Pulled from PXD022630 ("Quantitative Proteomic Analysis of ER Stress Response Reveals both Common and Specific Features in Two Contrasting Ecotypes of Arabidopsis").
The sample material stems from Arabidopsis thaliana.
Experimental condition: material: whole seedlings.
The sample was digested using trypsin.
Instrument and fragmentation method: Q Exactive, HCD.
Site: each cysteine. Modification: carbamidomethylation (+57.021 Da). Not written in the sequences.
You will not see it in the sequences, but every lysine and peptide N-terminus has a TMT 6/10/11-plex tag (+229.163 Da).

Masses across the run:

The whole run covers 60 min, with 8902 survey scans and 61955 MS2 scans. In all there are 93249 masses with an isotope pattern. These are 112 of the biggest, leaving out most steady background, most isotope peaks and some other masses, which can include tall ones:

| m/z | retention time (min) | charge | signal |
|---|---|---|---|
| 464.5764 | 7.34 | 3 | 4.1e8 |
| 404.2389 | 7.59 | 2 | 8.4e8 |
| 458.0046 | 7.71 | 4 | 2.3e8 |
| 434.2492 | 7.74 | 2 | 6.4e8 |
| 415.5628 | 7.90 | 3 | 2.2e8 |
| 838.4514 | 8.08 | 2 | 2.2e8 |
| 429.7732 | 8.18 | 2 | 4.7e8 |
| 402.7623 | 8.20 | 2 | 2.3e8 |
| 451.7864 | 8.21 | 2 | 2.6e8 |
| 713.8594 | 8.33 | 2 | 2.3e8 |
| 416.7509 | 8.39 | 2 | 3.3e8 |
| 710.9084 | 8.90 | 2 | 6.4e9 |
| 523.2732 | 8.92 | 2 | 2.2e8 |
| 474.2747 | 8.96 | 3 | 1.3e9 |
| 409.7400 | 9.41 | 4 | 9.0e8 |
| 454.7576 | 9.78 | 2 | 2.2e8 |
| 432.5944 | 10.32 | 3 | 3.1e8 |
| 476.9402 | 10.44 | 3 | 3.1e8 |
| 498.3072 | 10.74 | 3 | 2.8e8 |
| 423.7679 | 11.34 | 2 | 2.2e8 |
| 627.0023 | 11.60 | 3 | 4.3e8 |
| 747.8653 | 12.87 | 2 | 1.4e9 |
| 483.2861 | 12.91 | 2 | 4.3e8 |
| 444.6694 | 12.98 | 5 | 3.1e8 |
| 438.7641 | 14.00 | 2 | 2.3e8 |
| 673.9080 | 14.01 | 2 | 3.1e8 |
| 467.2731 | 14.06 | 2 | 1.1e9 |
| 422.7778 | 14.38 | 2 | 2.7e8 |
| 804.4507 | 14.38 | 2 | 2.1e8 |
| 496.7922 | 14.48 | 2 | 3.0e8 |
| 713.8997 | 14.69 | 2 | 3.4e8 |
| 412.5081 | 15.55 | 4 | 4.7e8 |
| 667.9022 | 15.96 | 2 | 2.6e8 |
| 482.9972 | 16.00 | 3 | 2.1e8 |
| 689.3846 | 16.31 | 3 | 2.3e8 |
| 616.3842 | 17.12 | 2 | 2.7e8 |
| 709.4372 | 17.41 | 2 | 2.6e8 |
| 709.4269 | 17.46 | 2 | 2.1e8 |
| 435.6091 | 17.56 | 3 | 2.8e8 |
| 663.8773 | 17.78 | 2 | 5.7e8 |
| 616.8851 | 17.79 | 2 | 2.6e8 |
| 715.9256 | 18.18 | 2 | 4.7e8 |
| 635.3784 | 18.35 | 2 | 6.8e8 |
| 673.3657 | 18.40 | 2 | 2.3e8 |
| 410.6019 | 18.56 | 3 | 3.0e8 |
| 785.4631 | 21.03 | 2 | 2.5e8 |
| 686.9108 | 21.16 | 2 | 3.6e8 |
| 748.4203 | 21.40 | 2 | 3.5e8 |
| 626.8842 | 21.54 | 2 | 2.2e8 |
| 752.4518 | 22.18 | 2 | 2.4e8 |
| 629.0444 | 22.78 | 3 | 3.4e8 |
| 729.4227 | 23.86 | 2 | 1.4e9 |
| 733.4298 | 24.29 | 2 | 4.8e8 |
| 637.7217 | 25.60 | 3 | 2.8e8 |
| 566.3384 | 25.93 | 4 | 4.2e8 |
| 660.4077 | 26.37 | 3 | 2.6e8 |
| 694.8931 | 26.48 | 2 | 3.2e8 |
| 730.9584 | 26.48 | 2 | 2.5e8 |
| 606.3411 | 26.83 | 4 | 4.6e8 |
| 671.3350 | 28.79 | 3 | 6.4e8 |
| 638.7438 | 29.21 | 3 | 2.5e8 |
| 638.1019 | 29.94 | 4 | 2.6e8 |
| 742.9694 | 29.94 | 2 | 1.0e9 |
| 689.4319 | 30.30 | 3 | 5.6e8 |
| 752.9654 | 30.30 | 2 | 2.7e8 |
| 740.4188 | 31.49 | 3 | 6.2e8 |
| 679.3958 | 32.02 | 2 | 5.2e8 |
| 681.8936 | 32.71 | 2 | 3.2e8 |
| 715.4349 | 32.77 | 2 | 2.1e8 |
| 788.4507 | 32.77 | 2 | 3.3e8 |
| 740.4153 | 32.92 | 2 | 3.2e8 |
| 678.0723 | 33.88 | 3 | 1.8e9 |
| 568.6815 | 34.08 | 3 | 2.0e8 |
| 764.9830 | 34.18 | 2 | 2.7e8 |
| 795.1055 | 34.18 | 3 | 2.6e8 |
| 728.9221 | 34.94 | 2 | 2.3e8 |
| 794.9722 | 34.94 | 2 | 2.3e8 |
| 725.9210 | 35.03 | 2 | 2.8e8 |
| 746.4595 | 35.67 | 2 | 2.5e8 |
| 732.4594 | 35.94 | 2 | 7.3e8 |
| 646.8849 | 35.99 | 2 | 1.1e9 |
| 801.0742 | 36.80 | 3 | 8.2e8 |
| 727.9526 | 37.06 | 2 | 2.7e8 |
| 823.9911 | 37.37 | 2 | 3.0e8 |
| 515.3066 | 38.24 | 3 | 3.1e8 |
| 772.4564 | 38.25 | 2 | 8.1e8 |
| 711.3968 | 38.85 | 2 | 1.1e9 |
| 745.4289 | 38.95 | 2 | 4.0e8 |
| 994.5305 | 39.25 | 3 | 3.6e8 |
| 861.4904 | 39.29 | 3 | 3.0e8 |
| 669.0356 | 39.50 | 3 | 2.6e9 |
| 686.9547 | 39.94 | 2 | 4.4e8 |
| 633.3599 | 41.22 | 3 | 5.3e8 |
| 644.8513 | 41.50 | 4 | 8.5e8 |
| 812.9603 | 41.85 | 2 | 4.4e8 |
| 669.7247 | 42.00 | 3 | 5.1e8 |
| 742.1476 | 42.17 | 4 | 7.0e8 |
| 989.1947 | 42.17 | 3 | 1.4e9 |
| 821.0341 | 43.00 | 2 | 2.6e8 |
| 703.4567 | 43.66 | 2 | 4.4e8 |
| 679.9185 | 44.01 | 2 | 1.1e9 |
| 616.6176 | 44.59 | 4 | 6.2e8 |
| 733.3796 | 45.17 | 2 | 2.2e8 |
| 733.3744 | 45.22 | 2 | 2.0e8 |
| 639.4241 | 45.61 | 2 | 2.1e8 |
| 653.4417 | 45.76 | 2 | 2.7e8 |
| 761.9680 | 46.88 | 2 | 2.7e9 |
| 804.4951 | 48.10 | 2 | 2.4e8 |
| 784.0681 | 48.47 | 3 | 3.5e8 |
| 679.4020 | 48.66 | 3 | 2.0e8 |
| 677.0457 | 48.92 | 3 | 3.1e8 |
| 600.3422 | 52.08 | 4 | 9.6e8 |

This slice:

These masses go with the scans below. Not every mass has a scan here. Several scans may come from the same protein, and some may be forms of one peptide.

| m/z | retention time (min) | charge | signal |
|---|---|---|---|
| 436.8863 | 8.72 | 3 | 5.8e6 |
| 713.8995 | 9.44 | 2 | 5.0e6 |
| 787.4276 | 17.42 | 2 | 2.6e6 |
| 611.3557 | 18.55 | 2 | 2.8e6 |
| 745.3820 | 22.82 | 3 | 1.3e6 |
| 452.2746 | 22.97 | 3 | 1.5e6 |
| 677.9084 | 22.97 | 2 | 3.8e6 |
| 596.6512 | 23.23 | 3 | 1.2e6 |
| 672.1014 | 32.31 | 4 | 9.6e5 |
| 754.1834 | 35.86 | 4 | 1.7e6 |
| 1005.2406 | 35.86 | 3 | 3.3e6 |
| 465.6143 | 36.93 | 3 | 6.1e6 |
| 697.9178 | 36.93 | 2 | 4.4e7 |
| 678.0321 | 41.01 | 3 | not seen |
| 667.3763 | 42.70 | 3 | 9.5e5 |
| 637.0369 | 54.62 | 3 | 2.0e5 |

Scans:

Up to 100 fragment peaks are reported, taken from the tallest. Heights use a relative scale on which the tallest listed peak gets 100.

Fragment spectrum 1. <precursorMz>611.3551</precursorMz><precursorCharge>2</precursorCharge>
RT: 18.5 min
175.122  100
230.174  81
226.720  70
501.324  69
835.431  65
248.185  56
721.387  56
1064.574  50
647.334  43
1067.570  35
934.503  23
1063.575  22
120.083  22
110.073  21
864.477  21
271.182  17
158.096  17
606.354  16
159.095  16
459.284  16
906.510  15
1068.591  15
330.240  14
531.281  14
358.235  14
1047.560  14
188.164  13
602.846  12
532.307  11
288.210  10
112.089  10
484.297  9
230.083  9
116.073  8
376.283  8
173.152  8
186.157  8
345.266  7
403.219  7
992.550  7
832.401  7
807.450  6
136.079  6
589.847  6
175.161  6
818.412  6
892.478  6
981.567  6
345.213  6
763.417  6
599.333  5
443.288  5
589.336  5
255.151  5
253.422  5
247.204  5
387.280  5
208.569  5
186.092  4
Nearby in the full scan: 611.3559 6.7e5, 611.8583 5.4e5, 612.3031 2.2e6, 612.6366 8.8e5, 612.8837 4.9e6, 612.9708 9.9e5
Ranking:
  QTFDNVLR, 99%
From: Ras-related protein RABA2c (RABA2C, Q96283) (or a close relative)
Assigned peaks: 112.09: immonium R-NH3, 120.08: immonium F, 158.10: y1-NH3, 175.12: y1, 230.08: internal DN, 230.17: cleaved tag, 271.18: y2-NH3, 288.21: y2, 330.24: a1, 358.24: b1, 387.28: y3, 459.28: b2, 484.30: y4-NH3, 501.32: y4, 589.34: b3-NH3, 599.33: y5-NH3, 602.85: precursor-NH3^2+, 606.35: b3, 721.39: b4, 763.42: y6, 818.41: b5-NH3, 835.43: b5, 864.48: y7, 906.51: a6, 934.50: b6
Likely co-fragmented peptide: SSQDINEWDQPMR (3+, m/z 612.30): 403.22: y3, 531.28: y4, 532.31: b3, 647.33: b4, 832.40: y6

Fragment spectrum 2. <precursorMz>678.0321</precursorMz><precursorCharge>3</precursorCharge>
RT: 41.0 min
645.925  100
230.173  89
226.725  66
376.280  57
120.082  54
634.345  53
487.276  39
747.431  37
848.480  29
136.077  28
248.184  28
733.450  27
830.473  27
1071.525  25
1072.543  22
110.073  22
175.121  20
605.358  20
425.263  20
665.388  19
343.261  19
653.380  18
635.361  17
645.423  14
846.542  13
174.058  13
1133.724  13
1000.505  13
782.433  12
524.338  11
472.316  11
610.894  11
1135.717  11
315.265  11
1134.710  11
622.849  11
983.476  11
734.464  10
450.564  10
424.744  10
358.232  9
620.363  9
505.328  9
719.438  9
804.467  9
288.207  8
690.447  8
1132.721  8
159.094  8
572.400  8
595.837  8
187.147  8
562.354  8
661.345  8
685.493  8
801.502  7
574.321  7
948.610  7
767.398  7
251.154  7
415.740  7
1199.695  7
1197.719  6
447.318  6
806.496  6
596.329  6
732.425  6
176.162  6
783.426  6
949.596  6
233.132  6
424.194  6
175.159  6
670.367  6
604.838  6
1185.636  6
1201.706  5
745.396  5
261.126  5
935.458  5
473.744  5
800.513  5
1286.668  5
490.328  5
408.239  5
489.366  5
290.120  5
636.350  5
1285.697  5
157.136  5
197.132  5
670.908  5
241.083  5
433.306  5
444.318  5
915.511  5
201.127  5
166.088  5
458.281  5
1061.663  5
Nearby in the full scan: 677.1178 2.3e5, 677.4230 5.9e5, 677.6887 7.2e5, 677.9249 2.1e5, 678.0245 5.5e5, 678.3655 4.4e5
Ranking:
  QEFLTIAW[Dioxidation]EEVHLR, 90%
From: DNA-directed RNA polymerase subunit beta (rpoB, P50546)
Assigned peaks: 110.07: immonium H, 120.08: immonium F, 159.09: immonium W, 175.12: y1, 230.17: cleaved tag, 288.21: y2, 358.23: b1, 408.24: y3-NH3, 425.26: y3, 487.28: b2, 524.34: y4, 634.35: b3, 635.36: y5-H2O, 636.35: y5-NH3, 653.38: y5, 719.44: a4, 747.43: b4, 782.43: y6, 783.43: y6 13C, 830.47: b5-H2O, 848.48: b5, 983.48: y7-NH3, 1000.51: y7, 1071.53: y8, 1072.54: y8 13C

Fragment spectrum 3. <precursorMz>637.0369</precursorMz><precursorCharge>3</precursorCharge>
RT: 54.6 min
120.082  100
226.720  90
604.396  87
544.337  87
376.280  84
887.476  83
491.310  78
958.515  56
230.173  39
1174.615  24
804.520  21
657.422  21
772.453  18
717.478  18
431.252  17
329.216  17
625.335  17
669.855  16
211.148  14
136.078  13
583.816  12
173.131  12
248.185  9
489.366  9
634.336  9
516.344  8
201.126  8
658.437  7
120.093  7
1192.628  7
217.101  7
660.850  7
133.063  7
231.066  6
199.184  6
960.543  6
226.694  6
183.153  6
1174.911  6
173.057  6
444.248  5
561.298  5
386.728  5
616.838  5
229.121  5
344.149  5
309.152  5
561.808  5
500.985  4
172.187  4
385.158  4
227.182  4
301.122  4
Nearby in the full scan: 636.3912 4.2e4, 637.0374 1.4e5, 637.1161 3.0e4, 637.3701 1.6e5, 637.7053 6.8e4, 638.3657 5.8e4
Ranking:
  SNLIDDAFSILDK, 99%
From: Pentatricopeptide repeat-containing protein At3g06430, chloroplastic (EMB2750, Q9SQU6)
Assigned peaks: 120.08: immonium F, 173.13: internal SI-CO, 199.18: internal LI-CO, 201.13: internal SI, 227.18: internal LI, 229.12: internal ID, 230.17: cleaved tag, 231.07: internal DD, 344.15: internal IDD, 376.28: y1, 431.25: b2, 491.31: y2, 516.34: a3, 544.34: b3, 604.40: y3, 657.42: b4, 658.44: b4 13C, 717.48: y4, 772.45: b5, 804.52: y5, 887.48: b6, 958.52: b7, 1174.62: b9-H2O, 1192.63: b9

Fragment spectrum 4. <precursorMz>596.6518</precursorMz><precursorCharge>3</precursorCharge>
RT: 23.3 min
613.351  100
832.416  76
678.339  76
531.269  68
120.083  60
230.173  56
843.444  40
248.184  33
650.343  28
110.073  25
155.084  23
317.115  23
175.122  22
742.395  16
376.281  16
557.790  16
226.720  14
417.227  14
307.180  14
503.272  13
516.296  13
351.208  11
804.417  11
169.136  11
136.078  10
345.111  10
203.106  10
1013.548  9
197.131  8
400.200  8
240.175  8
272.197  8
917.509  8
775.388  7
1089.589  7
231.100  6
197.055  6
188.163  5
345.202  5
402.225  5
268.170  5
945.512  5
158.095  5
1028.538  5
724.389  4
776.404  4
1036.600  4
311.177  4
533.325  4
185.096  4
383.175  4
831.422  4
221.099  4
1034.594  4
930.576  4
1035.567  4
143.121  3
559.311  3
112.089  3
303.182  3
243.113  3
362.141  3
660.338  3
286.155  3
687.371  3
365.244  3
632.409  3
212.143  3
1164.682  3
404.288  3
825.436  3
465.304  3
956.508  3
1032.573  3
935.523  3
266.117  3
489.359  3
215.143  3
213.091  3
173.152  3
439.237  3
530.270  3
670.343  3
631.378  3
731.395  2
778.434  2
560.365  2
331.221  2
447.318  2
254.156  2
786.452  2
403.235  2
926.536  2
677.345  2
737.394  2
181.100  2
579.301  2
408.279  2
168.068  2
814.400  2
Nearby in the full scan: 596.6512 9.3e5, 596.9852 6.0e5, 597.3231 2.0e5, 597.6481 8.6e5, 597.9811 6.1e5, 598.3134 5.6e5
Ranking:
  DGEFPGITEPVNQR, 99%
From: Pentatricopeptide repeat-containing protein At3g06430, chloroplastic (EMB2750, Q9SQU6)
Assigned peaks: 112.09: immonium R-NH3, 120.08: immonium F, 155.08: internal PG, 158.10: y1-NH3, 169.14: internal PV-CO, 175.12: y1, 197.13: internal PV, 203.11: internal TE-CO, 213.09: internal TE-H2O, 215.14: internal IT, 230.17: cleaved tag, 231.10: internal TE, 243.11: internal NQ, 268.17: internal PGI, 286.16: y2-NH3, 303.18: y2, 307.18: y5^2+, 311.18: internal PVN, 345.20: b1, 400.20: y3-NH3, 402.23: b2, 403.24: b2 13C, 417.23: y3, 439.24: internal PVNQ, 503.27: a3, 516.30: y4, 531.27: b3, 613.35: y5, 650.34: a4, 678.34: b4, 724.39: y6-H2O, 742.40: y6, 775.39: b5, 776.40: b5 13C, 804.42: a6, 814.40: b6-H2O, 825.44: y7-H2O, 832.42: b6, 843.44: y7, 1013.55: y9, 1028.54: b8-H2O

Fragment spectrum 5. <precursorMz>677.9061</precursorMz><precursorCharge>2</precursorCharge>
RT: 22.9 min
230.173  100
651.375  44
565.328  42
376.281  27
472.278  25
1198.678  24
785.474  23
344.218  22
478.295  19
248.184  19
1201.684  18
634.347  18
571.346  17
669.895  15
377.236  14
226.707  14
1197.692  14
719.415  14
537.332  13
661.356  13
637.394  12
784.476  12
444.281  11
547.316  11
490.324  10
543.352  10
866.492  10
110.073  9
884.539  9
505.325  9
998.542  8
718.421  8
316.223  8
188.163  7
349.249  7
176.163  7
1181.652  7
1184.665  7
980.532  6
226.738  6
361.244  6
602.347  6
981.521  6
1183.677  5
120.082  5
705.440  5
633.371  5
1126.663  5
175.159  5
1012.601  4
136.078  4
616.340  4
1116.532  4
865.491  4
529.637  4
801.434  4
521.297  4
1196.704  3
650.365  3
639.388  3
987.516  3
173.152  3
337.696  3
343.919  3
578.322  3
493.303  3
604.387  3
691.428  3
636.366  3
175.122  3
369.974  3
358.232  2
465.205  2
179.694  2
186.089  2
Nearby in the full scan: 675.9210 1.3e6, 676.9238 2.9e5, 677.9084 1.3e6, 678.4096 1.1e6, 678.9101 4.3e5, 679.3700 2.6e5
Ranking:
  NQVFFNK, 99%
From: tRNA (guanine(26)-N(2))-dimethyltransferase 1 (At5g15810, Q9LFU5) (or a close relative)
Assigned peaks: 120.08: immonium F, 230.17: cleaved tag, 316.22: a1, 344.22: b1, 376.28: y1, 444.28: a2, 472.28: b2, 490.32: y2, 543.35: a3, 571.35: b3, 637.39: y3, 718.42: b4, 784.48: y4, 865.49: b5

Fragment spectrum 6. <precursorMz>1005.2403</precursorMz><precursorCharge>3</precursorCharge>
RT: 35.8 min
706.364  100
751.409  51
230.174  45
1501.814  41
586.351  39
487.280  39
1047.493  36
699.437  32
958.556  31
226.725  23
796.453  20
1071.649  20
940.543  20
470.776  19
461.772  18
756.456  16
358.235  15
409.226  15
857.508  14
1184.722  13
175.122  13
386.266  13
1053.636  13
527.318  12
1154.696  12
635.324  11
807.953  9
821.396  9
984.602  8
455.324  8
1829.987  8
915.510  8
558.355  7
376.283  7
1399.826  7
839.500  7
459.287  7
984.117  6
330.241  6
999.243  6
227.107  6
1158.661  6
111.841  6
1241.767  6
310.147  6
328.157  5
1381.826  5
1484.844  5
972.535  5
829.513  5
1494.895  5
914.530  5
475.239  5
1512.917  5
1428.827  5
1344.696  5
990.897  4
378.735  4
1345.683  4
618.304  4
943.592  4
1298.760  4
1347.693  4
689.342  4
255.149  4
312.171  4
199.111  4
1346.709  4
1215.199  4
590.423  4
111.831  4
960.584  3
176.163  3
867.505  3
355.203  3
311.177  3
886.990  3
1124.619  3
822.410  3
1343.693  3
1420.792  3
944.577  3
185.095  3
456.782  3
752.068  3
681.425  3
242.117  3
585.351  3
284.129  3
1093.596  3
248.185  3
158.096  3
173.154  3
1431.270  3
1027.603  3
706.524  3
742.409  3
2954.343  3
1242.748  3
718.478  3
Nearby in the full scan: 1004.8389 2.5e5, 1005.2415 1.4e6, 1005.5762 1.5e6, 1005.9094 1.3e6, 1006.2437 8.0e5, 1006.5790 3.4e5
Ranking:
  QEVLGTTIIGGTIPKPEDAPESFR, 99%
From: DNA-directed RNA polymerase subunit beta (rpoB, P50546)
Assigned peaks: 158.10: y1-NH3, 175.12: y1, 199.11: internal PE-CO, 227.11: internal PE, 230.17: cleaved tag, 284.13: internal DAP, 330.24: a1, 358.24: b1, 409.23: y3, 455.32: internal PK, 459.29: a2, 487.28: b2, 558.36: a3, 586.35: b3, 618.30: y5-NH3, 635.32: y5, 681.43: b4-H2O, 689.34: y6-NH3, 699.44: b4, 706.36: y6, 742.41: y11-H2O^2+, 751.41: y11^2+, 756.46: b5, 796.45: internal PKPED, 807.95: y12^2+, 821.40: y7, 822.41: y7 13C, 829.51: a6, 839.50: b6-H2O, 857.51: b6, 867.51: internal PKPEDA, 886.99: y14^2+, 915.51: y15^2+, 940.54: b7-H2O, 958.56: b7, 984.12: b15^2+, 984.60: b15^2+ 13C, 999.24: precursor-H2O^3+, 1047.49: y9, 1053.64: b8-H2O, 1071.65: b8, 1154.70: b18^2+, 1184.72: b9, 1241.77: b10, 1298.76: b11, 1381.83: b12-H2O, 1399.83: b12, 1494.90: b13-H2O, 1501.81: y11, 1512.92: b13, 1829.99: y15

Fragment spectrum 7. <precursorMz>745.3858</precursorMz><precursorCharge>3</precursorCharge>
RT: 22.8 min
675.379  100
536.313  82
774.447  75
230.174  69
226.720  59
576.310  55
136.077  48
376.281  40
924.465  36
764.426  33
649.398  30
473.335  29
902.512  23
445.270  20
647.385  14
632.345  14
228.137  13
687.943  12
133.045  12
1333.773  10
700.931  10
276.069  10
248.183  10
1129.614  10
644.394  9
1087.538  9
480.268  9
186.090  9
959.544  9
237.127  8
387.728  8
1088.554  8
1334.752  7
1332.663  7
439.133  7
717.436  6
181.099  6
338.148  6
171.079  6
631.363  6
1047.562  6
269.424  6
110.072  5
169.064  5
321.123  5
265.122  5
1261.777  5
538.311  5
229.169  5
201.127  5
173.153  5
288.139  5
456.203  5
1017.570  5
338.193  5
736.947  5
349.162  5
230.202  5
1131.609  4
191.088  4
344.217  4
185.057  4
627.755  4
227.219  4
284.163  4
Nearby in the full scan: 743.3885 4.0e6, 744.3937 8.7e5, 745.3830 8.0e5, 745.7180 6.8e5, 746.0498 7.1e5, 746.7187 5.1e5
Ranking:
  NTMVVQGSTYCDICK, 99%
From: hypothetical protein (AT9943_LOCUS5795, A0A7G2E8A5)
Assigned peaks: 133.05: immonium C(cam), 136.08: immonium Y, 186.09: internal QG, 228.14: internal VQ, 230.17: cleaved tag, 237.13: internal TY-CO, 265.12: internal TY, 276.07: internal CD, 344.22: b1, 376.28: y1, 439.13: internal YCD, 445.27: b2, 536.31: y2, 576.31: b3, 647.39: a4, 649.40: y3, 675.38: b4, 764.43: y4, 774.45: b5, 902.51: b6, 924.47: y5, 959.54: b7, 1087.54: y6, 1088.55: y6 13C, 1129.61: b9-H2O

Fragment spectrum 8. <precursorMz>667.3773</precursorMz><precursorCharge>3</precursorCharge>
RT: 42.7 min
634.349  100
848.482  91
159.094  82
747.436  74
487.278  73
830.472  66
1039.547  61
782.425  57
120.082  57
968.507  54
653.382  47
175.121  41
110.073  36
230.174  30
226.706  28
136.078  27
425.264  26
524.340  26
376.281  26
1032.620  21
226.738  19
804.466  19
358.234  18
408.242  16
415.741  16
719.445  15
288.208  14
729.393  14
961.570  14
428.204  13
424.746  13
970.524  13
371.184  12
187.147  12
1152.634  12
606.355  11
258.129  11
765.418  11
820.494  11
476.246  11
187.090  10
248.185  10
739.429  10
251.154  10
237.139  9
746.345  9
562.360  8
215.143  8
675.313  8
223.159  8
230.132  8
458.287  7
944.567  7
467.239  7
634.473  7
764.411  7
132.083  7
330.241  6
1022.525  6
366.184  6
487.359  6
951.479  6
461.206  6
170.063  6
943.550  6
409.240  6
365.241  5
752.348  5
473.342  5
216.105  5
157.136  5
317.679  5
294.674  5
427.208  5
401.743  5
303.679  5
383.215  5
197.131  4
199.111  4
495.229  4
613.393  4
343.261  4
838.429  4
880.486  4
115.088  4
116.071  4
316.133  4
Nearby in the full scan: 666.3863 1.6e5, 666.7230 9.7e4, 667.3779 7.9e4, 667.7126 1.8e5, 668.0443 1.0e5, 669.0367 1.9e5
Against scan 2, this peptide measures about 31.96 Da lighter. Recurring here: scan 2's b4, b5, y1, y2, y3, y4, y5 and y6. Moved by the same mass: scan 2's y8 to 1039.55.
Ranking:
  QEFLTIAWEEVHLR, 99%
From: DNA-directed RNA polymerase subunit beta (rpoB, P50546)
Assigned peaks: 110.07: immonium H, 120.08: immonium F, 159.09: immonium W, 175.12: y1, 187.15: internal LT-CO, 197.13: internal LT-H2O, 215.14: internal LT, 223.16: internal HL-CO, 230.13: internal AW-CO, 230.17: cleaved tag, 237.14: internal VH, 251.15: internal HL, 258.13: internal AW, 288.21: y2, 316.13: internal WE, 330.24: a1, 358.23: b1, 366.18: internal EVH, 408.24: y3-NH3, 409.24: y3-NH3 13C, 425.26: y3, 476.25: y7-NH3^2+, 487.28: b2, 495.23: internal EEVH, 524.34: y4, 606.36: a3, 634.35: b3, 653.38: y5, 719.45: a4, 747.44: b4, 764.41: y6-H2O, 782.43: y6, 820.49: a5, 830.47: b5-H2O, 848.48: b5, 943.55: b6-H2O, 951.48: y7-NH3, 961.57: b6, 968.51: y7, 1022.53: y8-NH3, 1039.55: y8, 1152.63: y9

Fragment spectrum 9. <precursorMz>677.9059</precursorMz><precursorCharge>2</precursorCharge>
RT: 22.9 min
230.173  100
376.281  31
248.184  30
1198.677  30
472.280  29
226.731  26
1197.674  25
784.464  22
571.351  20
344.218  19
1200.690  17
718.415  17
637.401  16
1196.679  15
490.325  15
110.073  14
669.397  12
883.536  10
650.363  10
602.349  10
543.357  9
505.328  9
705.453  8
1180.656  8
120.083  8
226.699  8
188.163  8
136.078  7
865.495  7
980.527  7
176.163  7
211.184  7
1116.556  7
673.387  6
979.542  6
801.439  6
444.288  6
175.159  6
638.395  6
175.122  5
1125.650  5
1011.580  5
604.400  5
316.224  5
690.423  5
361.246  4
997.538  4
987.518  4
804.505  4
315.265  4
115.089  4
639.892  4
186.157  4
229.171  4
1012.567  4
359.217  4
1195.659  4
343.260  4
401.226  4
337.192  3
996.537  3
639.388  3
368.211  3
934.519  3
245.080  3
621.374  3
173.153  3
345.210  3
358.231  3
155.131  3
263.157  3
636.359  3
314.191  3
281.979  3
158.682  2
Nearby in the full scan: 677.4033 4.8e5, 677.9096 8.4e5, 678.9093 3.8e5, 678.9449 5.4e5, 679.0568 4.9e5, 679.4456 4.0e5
Same precursor as scan 5 and at about the same time. The peaks in common include scan 5's b2, b3, b4, b5, y1, y2, y3 and y4.
Ranking:
  NQVFFNK, 99%
From: tRNA (guanine(26)-N(2))-dimethyltransferase 1 (At5g15810, Q9LFU5) (or a close relative)
Assigned peaks: 120.08: immonium F, 230.17: cleaved tag, 316.22: a1, 344.22: b1, 376.28: y1, 444.29: a2, 472.28: b2, 490.33: y2, 543.36: a3, 571.35: b3, 637.40: y3, 638.40: y3 13C, 639.39: y3 13C2, 669.40: precursor-NH3^2+, 690.42: a4, 718.42: b4, 784.46: y4, 865.50: b5, 883.54: y5, 979.54: b6, 1011.58: y6, 1012.57: y6 13C

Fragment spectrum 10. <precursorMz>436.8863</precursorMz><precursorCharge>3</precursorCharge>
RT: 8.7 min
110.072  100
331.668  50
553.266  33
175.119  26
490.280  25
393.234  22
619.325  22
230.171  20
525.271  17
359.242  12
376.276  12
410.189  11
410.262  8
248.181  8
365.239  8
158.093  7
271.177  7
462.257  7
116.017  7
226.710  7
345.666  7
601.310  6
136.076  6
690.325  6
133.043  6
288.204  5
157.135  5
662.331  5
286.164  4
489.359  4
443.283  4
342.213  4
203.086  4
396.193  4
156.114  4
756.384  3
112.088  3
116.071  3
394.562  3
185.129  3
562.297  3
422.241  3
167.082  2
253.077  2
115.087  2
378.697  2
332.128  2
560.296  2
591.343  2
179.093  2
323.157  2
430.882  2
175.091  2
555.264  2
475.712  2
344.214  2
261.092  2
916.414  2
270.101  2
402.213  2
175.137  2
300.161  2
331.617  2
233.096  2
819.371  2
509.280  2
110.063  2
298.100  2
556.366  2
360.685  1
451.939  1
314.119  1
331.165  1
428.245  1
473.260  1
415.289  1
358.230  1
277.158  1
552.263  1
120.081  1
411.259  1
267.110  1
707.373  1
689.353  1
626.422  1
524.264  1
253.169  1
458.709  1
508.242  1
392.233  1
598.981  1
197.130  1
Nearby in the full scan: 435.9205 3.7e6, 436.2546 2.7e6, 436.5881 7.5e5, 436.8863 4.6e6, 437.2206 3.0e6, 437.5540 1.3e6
Ranking:
  YCHEMALR, 90%
From: tRNA (guanine(26)-N(2))-dimethyltransferase 1 (At5g15810, Q9LFU5) (or a close relative)
Assigned peaks: 110.07: immonium H, 112.09: immonium R-NH3, 133.04: immonium C(cam), 136.08: immonium Y, 157.14: internal AL-CO, 158.09: y1-NH3, 175.09: internal MA-CO, 175.12: y1, 185.13: internal AL, 203.09: internal MA, 230.17: cleaved tag, 233.10: internal EM-CO, 261.09: internal EM, 267.11: internal HE, 270.10: internal CH-CO, 271.18: y2-NH3, 288.20: y2, 298.10: internal CH, 314.12: internal EMA-H2O, 332.13: internal EMA, 342.21: y3-NH3, 345.67: b3^2+, 359.24: y3, 365.24: a1, 378.70: y6^2+, 393.23: b1, 410.19: b4^2+, 430.88: precursor-H2O^3+, 458.71: y7^2+, 473.26: y4-NH3, 475.71: b5^2+, 490.28: y4, 525.27: a2, 553.27: b2, 601.31: y5-H2O, 619.33: y5, 662.33: a3, 690.33: b3, 756.38: y6, 819.37: b4, 916.41: y7

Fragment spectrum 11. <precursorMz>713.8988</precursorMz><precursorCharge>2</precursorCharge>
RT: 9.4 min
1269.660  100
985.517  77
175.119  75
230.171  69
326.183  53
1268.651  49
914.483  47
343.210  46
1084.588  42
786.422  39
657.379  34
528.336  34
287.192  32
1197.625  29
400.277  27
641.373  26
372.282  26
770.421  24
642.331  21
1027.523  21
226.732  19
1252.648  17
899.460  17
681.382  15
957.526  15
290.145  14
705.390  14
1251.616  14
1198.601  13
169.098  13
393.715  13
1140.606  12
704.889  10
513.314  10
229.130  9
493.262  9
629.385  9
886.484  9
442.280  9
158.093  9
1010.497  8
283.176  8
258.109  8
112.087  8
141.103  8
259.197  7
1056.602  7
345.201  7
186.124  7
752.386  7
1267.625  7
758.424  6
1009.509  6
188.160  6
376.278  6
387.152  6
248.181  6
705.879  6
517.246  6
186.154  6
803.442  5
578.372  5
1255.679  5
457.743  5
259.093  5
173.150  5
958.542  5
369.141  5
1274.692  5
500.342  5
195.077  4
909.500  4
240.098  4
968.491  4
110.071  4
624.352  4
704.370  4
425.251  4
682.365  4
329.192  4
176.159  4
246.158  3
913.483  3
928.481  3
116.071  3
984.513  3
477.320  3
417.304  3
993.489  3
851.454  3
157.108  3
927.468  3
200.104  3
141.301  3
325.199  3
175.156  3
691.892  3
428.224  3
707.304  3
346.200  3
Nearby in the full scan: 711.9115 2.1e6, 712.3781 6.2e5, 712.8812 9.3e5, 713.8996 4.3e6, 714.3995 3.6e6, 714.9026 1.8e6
Ranking:
  GIQEEQAVPAR, 90%
From: DNA-directed RNA polymerase subunit beta (rpoB, P50546)
Assigned peaks: 112.09: immonium R-NH3, 141.10: internal PA-CO, 157.11: y1-H2O, 158.09: y1-NH3, 169.10: internal PA, 175.12: y1, 200.10: internal QA, 229.13: y2-NH3, 230.17: cleaved tag, 240.10: internal QE-H2O, 246.16: y2, 258.11: internal QE, 259.09: internal EE, 259.20: a1, 287.19: b1, 325.20: y3-H2O, 326.18: y3-NH3, 343.21: y3, 369.14: internal QEE-H2O, 372.28: a2, 387.15: internal QEE, 400.28: b2, 425.25: y4-NH3, 442.28: y4, 500.34: a3, 513.31: y5, 528.34: b3, 624.35: y6-NH3, 629.39: a4, 641.37: y6, 657.38: b4, 704.89: precursor-H2O^2+, 705.39: precursor-NH3^2+, 758.42: a5, 770.42: y7, 786.42: b5, 886.48: a6, 899.46: y8, 914.48: b6, 957.53: a7, 958.54: a7 13C, 968.49: b7-NH3, 985.52: b7, 1009.51: y9-H2O, 1010.50: y9-NH3, 1027.52: y9, 1056.60: a8, 1084.59: b8, 1140.61: y10

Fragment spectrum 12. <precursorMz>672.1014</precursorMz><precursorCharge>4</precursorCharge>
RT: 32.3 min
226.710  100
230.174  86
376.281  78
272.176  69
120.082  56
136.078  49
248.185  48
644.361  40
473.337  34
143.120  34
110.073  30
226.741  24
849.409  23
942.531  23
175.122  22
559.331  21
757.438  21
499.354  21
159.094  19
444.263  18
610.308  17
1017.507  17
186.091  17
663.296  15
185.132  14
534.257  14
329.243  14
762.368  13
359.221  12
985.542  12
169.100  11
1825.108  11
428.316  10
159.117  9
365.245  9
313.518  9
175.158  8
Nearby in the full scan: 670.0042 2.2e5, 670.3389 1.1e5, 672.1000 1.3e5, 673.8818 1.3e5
Ranking:
  EVEGIGQVVALDNDPASVEACQR, 90%
From: tRNA (guanine(26)-N(2))-dimethyltransferase 1 (At5g15810, Q9LFU5)
Assigned peaks: 175.12: y1, 230.17: cleaved tag, 359.22: b1, 534.26: y4, 559.33: a3, 644.36: b4, 663.30: y5, 757.44: b5, 762.37: y6, 849.41: y7, 942.53: b7, 1017.51: y9

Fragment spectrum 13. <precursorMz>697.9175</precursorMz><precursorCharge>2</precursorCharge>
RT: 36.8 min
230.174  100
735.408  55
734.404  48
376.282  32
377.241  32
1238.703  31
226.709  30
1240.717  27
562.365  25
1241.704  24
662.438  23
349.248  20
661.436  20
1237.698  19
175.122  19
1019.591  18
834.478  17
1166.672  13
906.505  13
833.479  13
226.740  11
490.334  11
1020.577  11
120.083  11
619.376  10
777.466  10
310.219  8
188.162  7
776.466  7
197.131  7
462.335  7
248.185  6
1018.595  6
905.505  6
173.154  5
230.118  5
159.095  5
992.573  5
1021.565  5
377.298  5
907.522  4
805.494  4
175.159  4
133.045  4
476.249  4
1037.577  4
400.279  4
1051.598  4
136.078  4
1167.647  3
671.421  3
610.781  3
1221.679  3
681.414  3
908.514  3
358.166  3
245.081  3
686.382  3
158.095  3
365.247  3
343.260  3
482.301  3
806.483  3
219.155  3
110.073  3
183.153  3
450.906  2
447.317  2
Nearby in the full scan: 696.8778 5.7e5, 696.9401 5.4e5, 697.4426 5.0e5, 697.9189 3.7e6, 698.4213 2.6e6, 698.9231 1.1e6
Ranking:
  FIEDVWK, 99%
From: UDP-glycosyltransferase 74C1 (UGT74C1, Q9SKC1) (or a close relative)
Assigned peaks: 120.08: immonium F, 159.10: immonium W, 230.17: cleaved tag, 349.25: a1, 358.17: internal IED, 376.28: y1, 377.24: b1, 462.34: a2, 490.33: b2, 562.37: y2, 619.38: b3, 661.44: y3, 734.40: b4, 776.47: y4, 833.48: b5, 905.51: y5, 1018.60: y6

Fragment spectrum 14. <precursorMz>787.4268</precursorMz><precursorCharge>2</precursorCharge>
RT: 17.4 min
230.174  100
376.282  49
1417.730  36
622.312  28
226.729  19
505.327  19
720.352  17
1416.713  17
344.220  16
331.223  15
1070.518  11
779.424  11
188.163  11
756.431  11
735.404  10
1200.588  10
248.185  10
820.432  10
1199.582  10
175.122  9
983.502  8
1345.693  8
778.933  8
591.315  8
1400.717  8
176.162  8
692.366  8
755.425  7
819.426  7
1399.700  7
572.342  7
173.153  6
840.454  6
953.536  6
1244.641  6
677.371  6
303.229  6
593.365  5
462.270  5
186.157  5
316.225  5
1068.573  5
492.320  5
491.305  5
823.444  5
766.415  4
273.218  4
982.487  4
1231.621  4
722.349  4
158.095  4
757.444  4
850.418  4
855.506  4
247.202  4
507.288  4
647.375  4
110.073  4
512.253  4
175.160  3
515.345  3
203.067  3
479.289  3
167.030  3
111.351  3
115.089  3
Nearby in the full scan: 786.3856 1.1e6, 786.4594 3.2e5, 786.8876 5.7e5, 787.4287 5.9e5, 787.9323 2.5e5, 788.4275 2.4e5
Ranking:
  TMEEVYTDK, 99%
From: hypothetical protein (AT9943_LOCUS5795, A0A7G2E8A5)
Assigned peaks: 230.17: cleaved tag, 303.23: a1, 331.22: b1, 376.28: y1, 462.27: b2, 491.31: y2, 591.32: b3, 622.31: y8^2+, 692.37: a4, 720.35: b4, 755.43: y4, 819.43: b5, 982.49: b6

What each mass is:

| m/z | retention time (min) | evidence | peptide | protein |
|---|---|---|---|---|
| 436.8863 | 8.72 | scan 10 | YCHEMALR | At5g15810 (or a close relative) |
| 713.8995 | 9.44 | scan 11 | GIQEEQAVPAR | rpoB |
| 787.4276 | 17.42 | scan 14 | TMEEVYTDK | hypothetical protein (A0A7G2E8A5) |
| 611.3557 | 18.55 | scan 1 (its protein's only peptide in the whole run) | QTFDNVLR | RABA2C (or a close relative) (rests on one peptide) |
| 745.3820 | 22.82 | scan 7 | NTMVVQGSTYCDICK | hypothetical protein (A0A7G2E8A5) |
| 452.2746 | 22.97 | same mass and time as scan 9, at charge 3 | NQVFFNK | At5g15810 (or a close relative) |
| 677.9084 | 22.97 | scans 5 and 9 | NQVFFNK | At5g15810 (or a close relative) |
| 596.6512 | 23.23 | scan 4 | DGEFPGITEPVNQR | EMB2750 |
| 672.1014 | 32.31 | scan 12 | EVEGIGQVVALDNDPASVEACQR | At5g15810 |
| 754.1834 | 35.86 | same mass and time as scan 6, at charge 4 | QEVLGTTIIGGTIPKPEDAPESFR | rpoB |
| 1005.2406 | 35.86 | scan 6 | QEVLGTTIIGGTIPKPEDAPESFR | rpoB |
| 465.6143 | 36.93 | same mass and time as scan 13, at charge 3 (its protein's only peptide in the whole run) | FIEDVWK | UGT74C1 (or a close relative) (rests on one peptide) |
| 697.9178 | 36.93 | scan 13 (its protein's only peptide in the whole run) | FIEDVWK | UGT74C1 (or a close relative) (rests on one peptide) |
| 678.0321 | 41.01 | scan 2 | QEFLTIAW[Dioxidation]EEVHLR | rpoB |
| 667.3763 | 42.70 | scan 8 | QEFLTIAWEEVHLR | rpoB |
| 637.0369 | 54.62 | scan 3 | SNLIDDAFSILDK | EMB2750 |

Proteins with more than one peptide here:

- Scans 2, 6, 8 and 11: 3 peptides of DNA-directed RNA polymerase subunit beta (rpoB, P50546). These scans cover residues 492-502, 505-518 and 1019-1042 of its 1072 residues.
- Scans 3 and 4: 2 peptides of Pentatricopeptide repeat-containing protein At3g06430, chloroplastic (EMB2750, Q9SQU6). These scans cover residues 54-67 and 172-184 of its 486 residues.
- Scans 5, 9, 10 and 12: 3 peptides of tRNA (guanine(26)-N(2))-dimethyltransferase 1 (At5g15810, Q9LFU5). These scans cover residues 24-30, 141-163 and 253-260 of its 593 residues. 2 of the peptides could also come from a close relative.
- Scans 7 and 14: 2 peptides of hypothetical protein (AT9943_LOCUS5795, A0A7G2E8A5). These scans cover residues 28-42 and 82-90 of its 185 residues.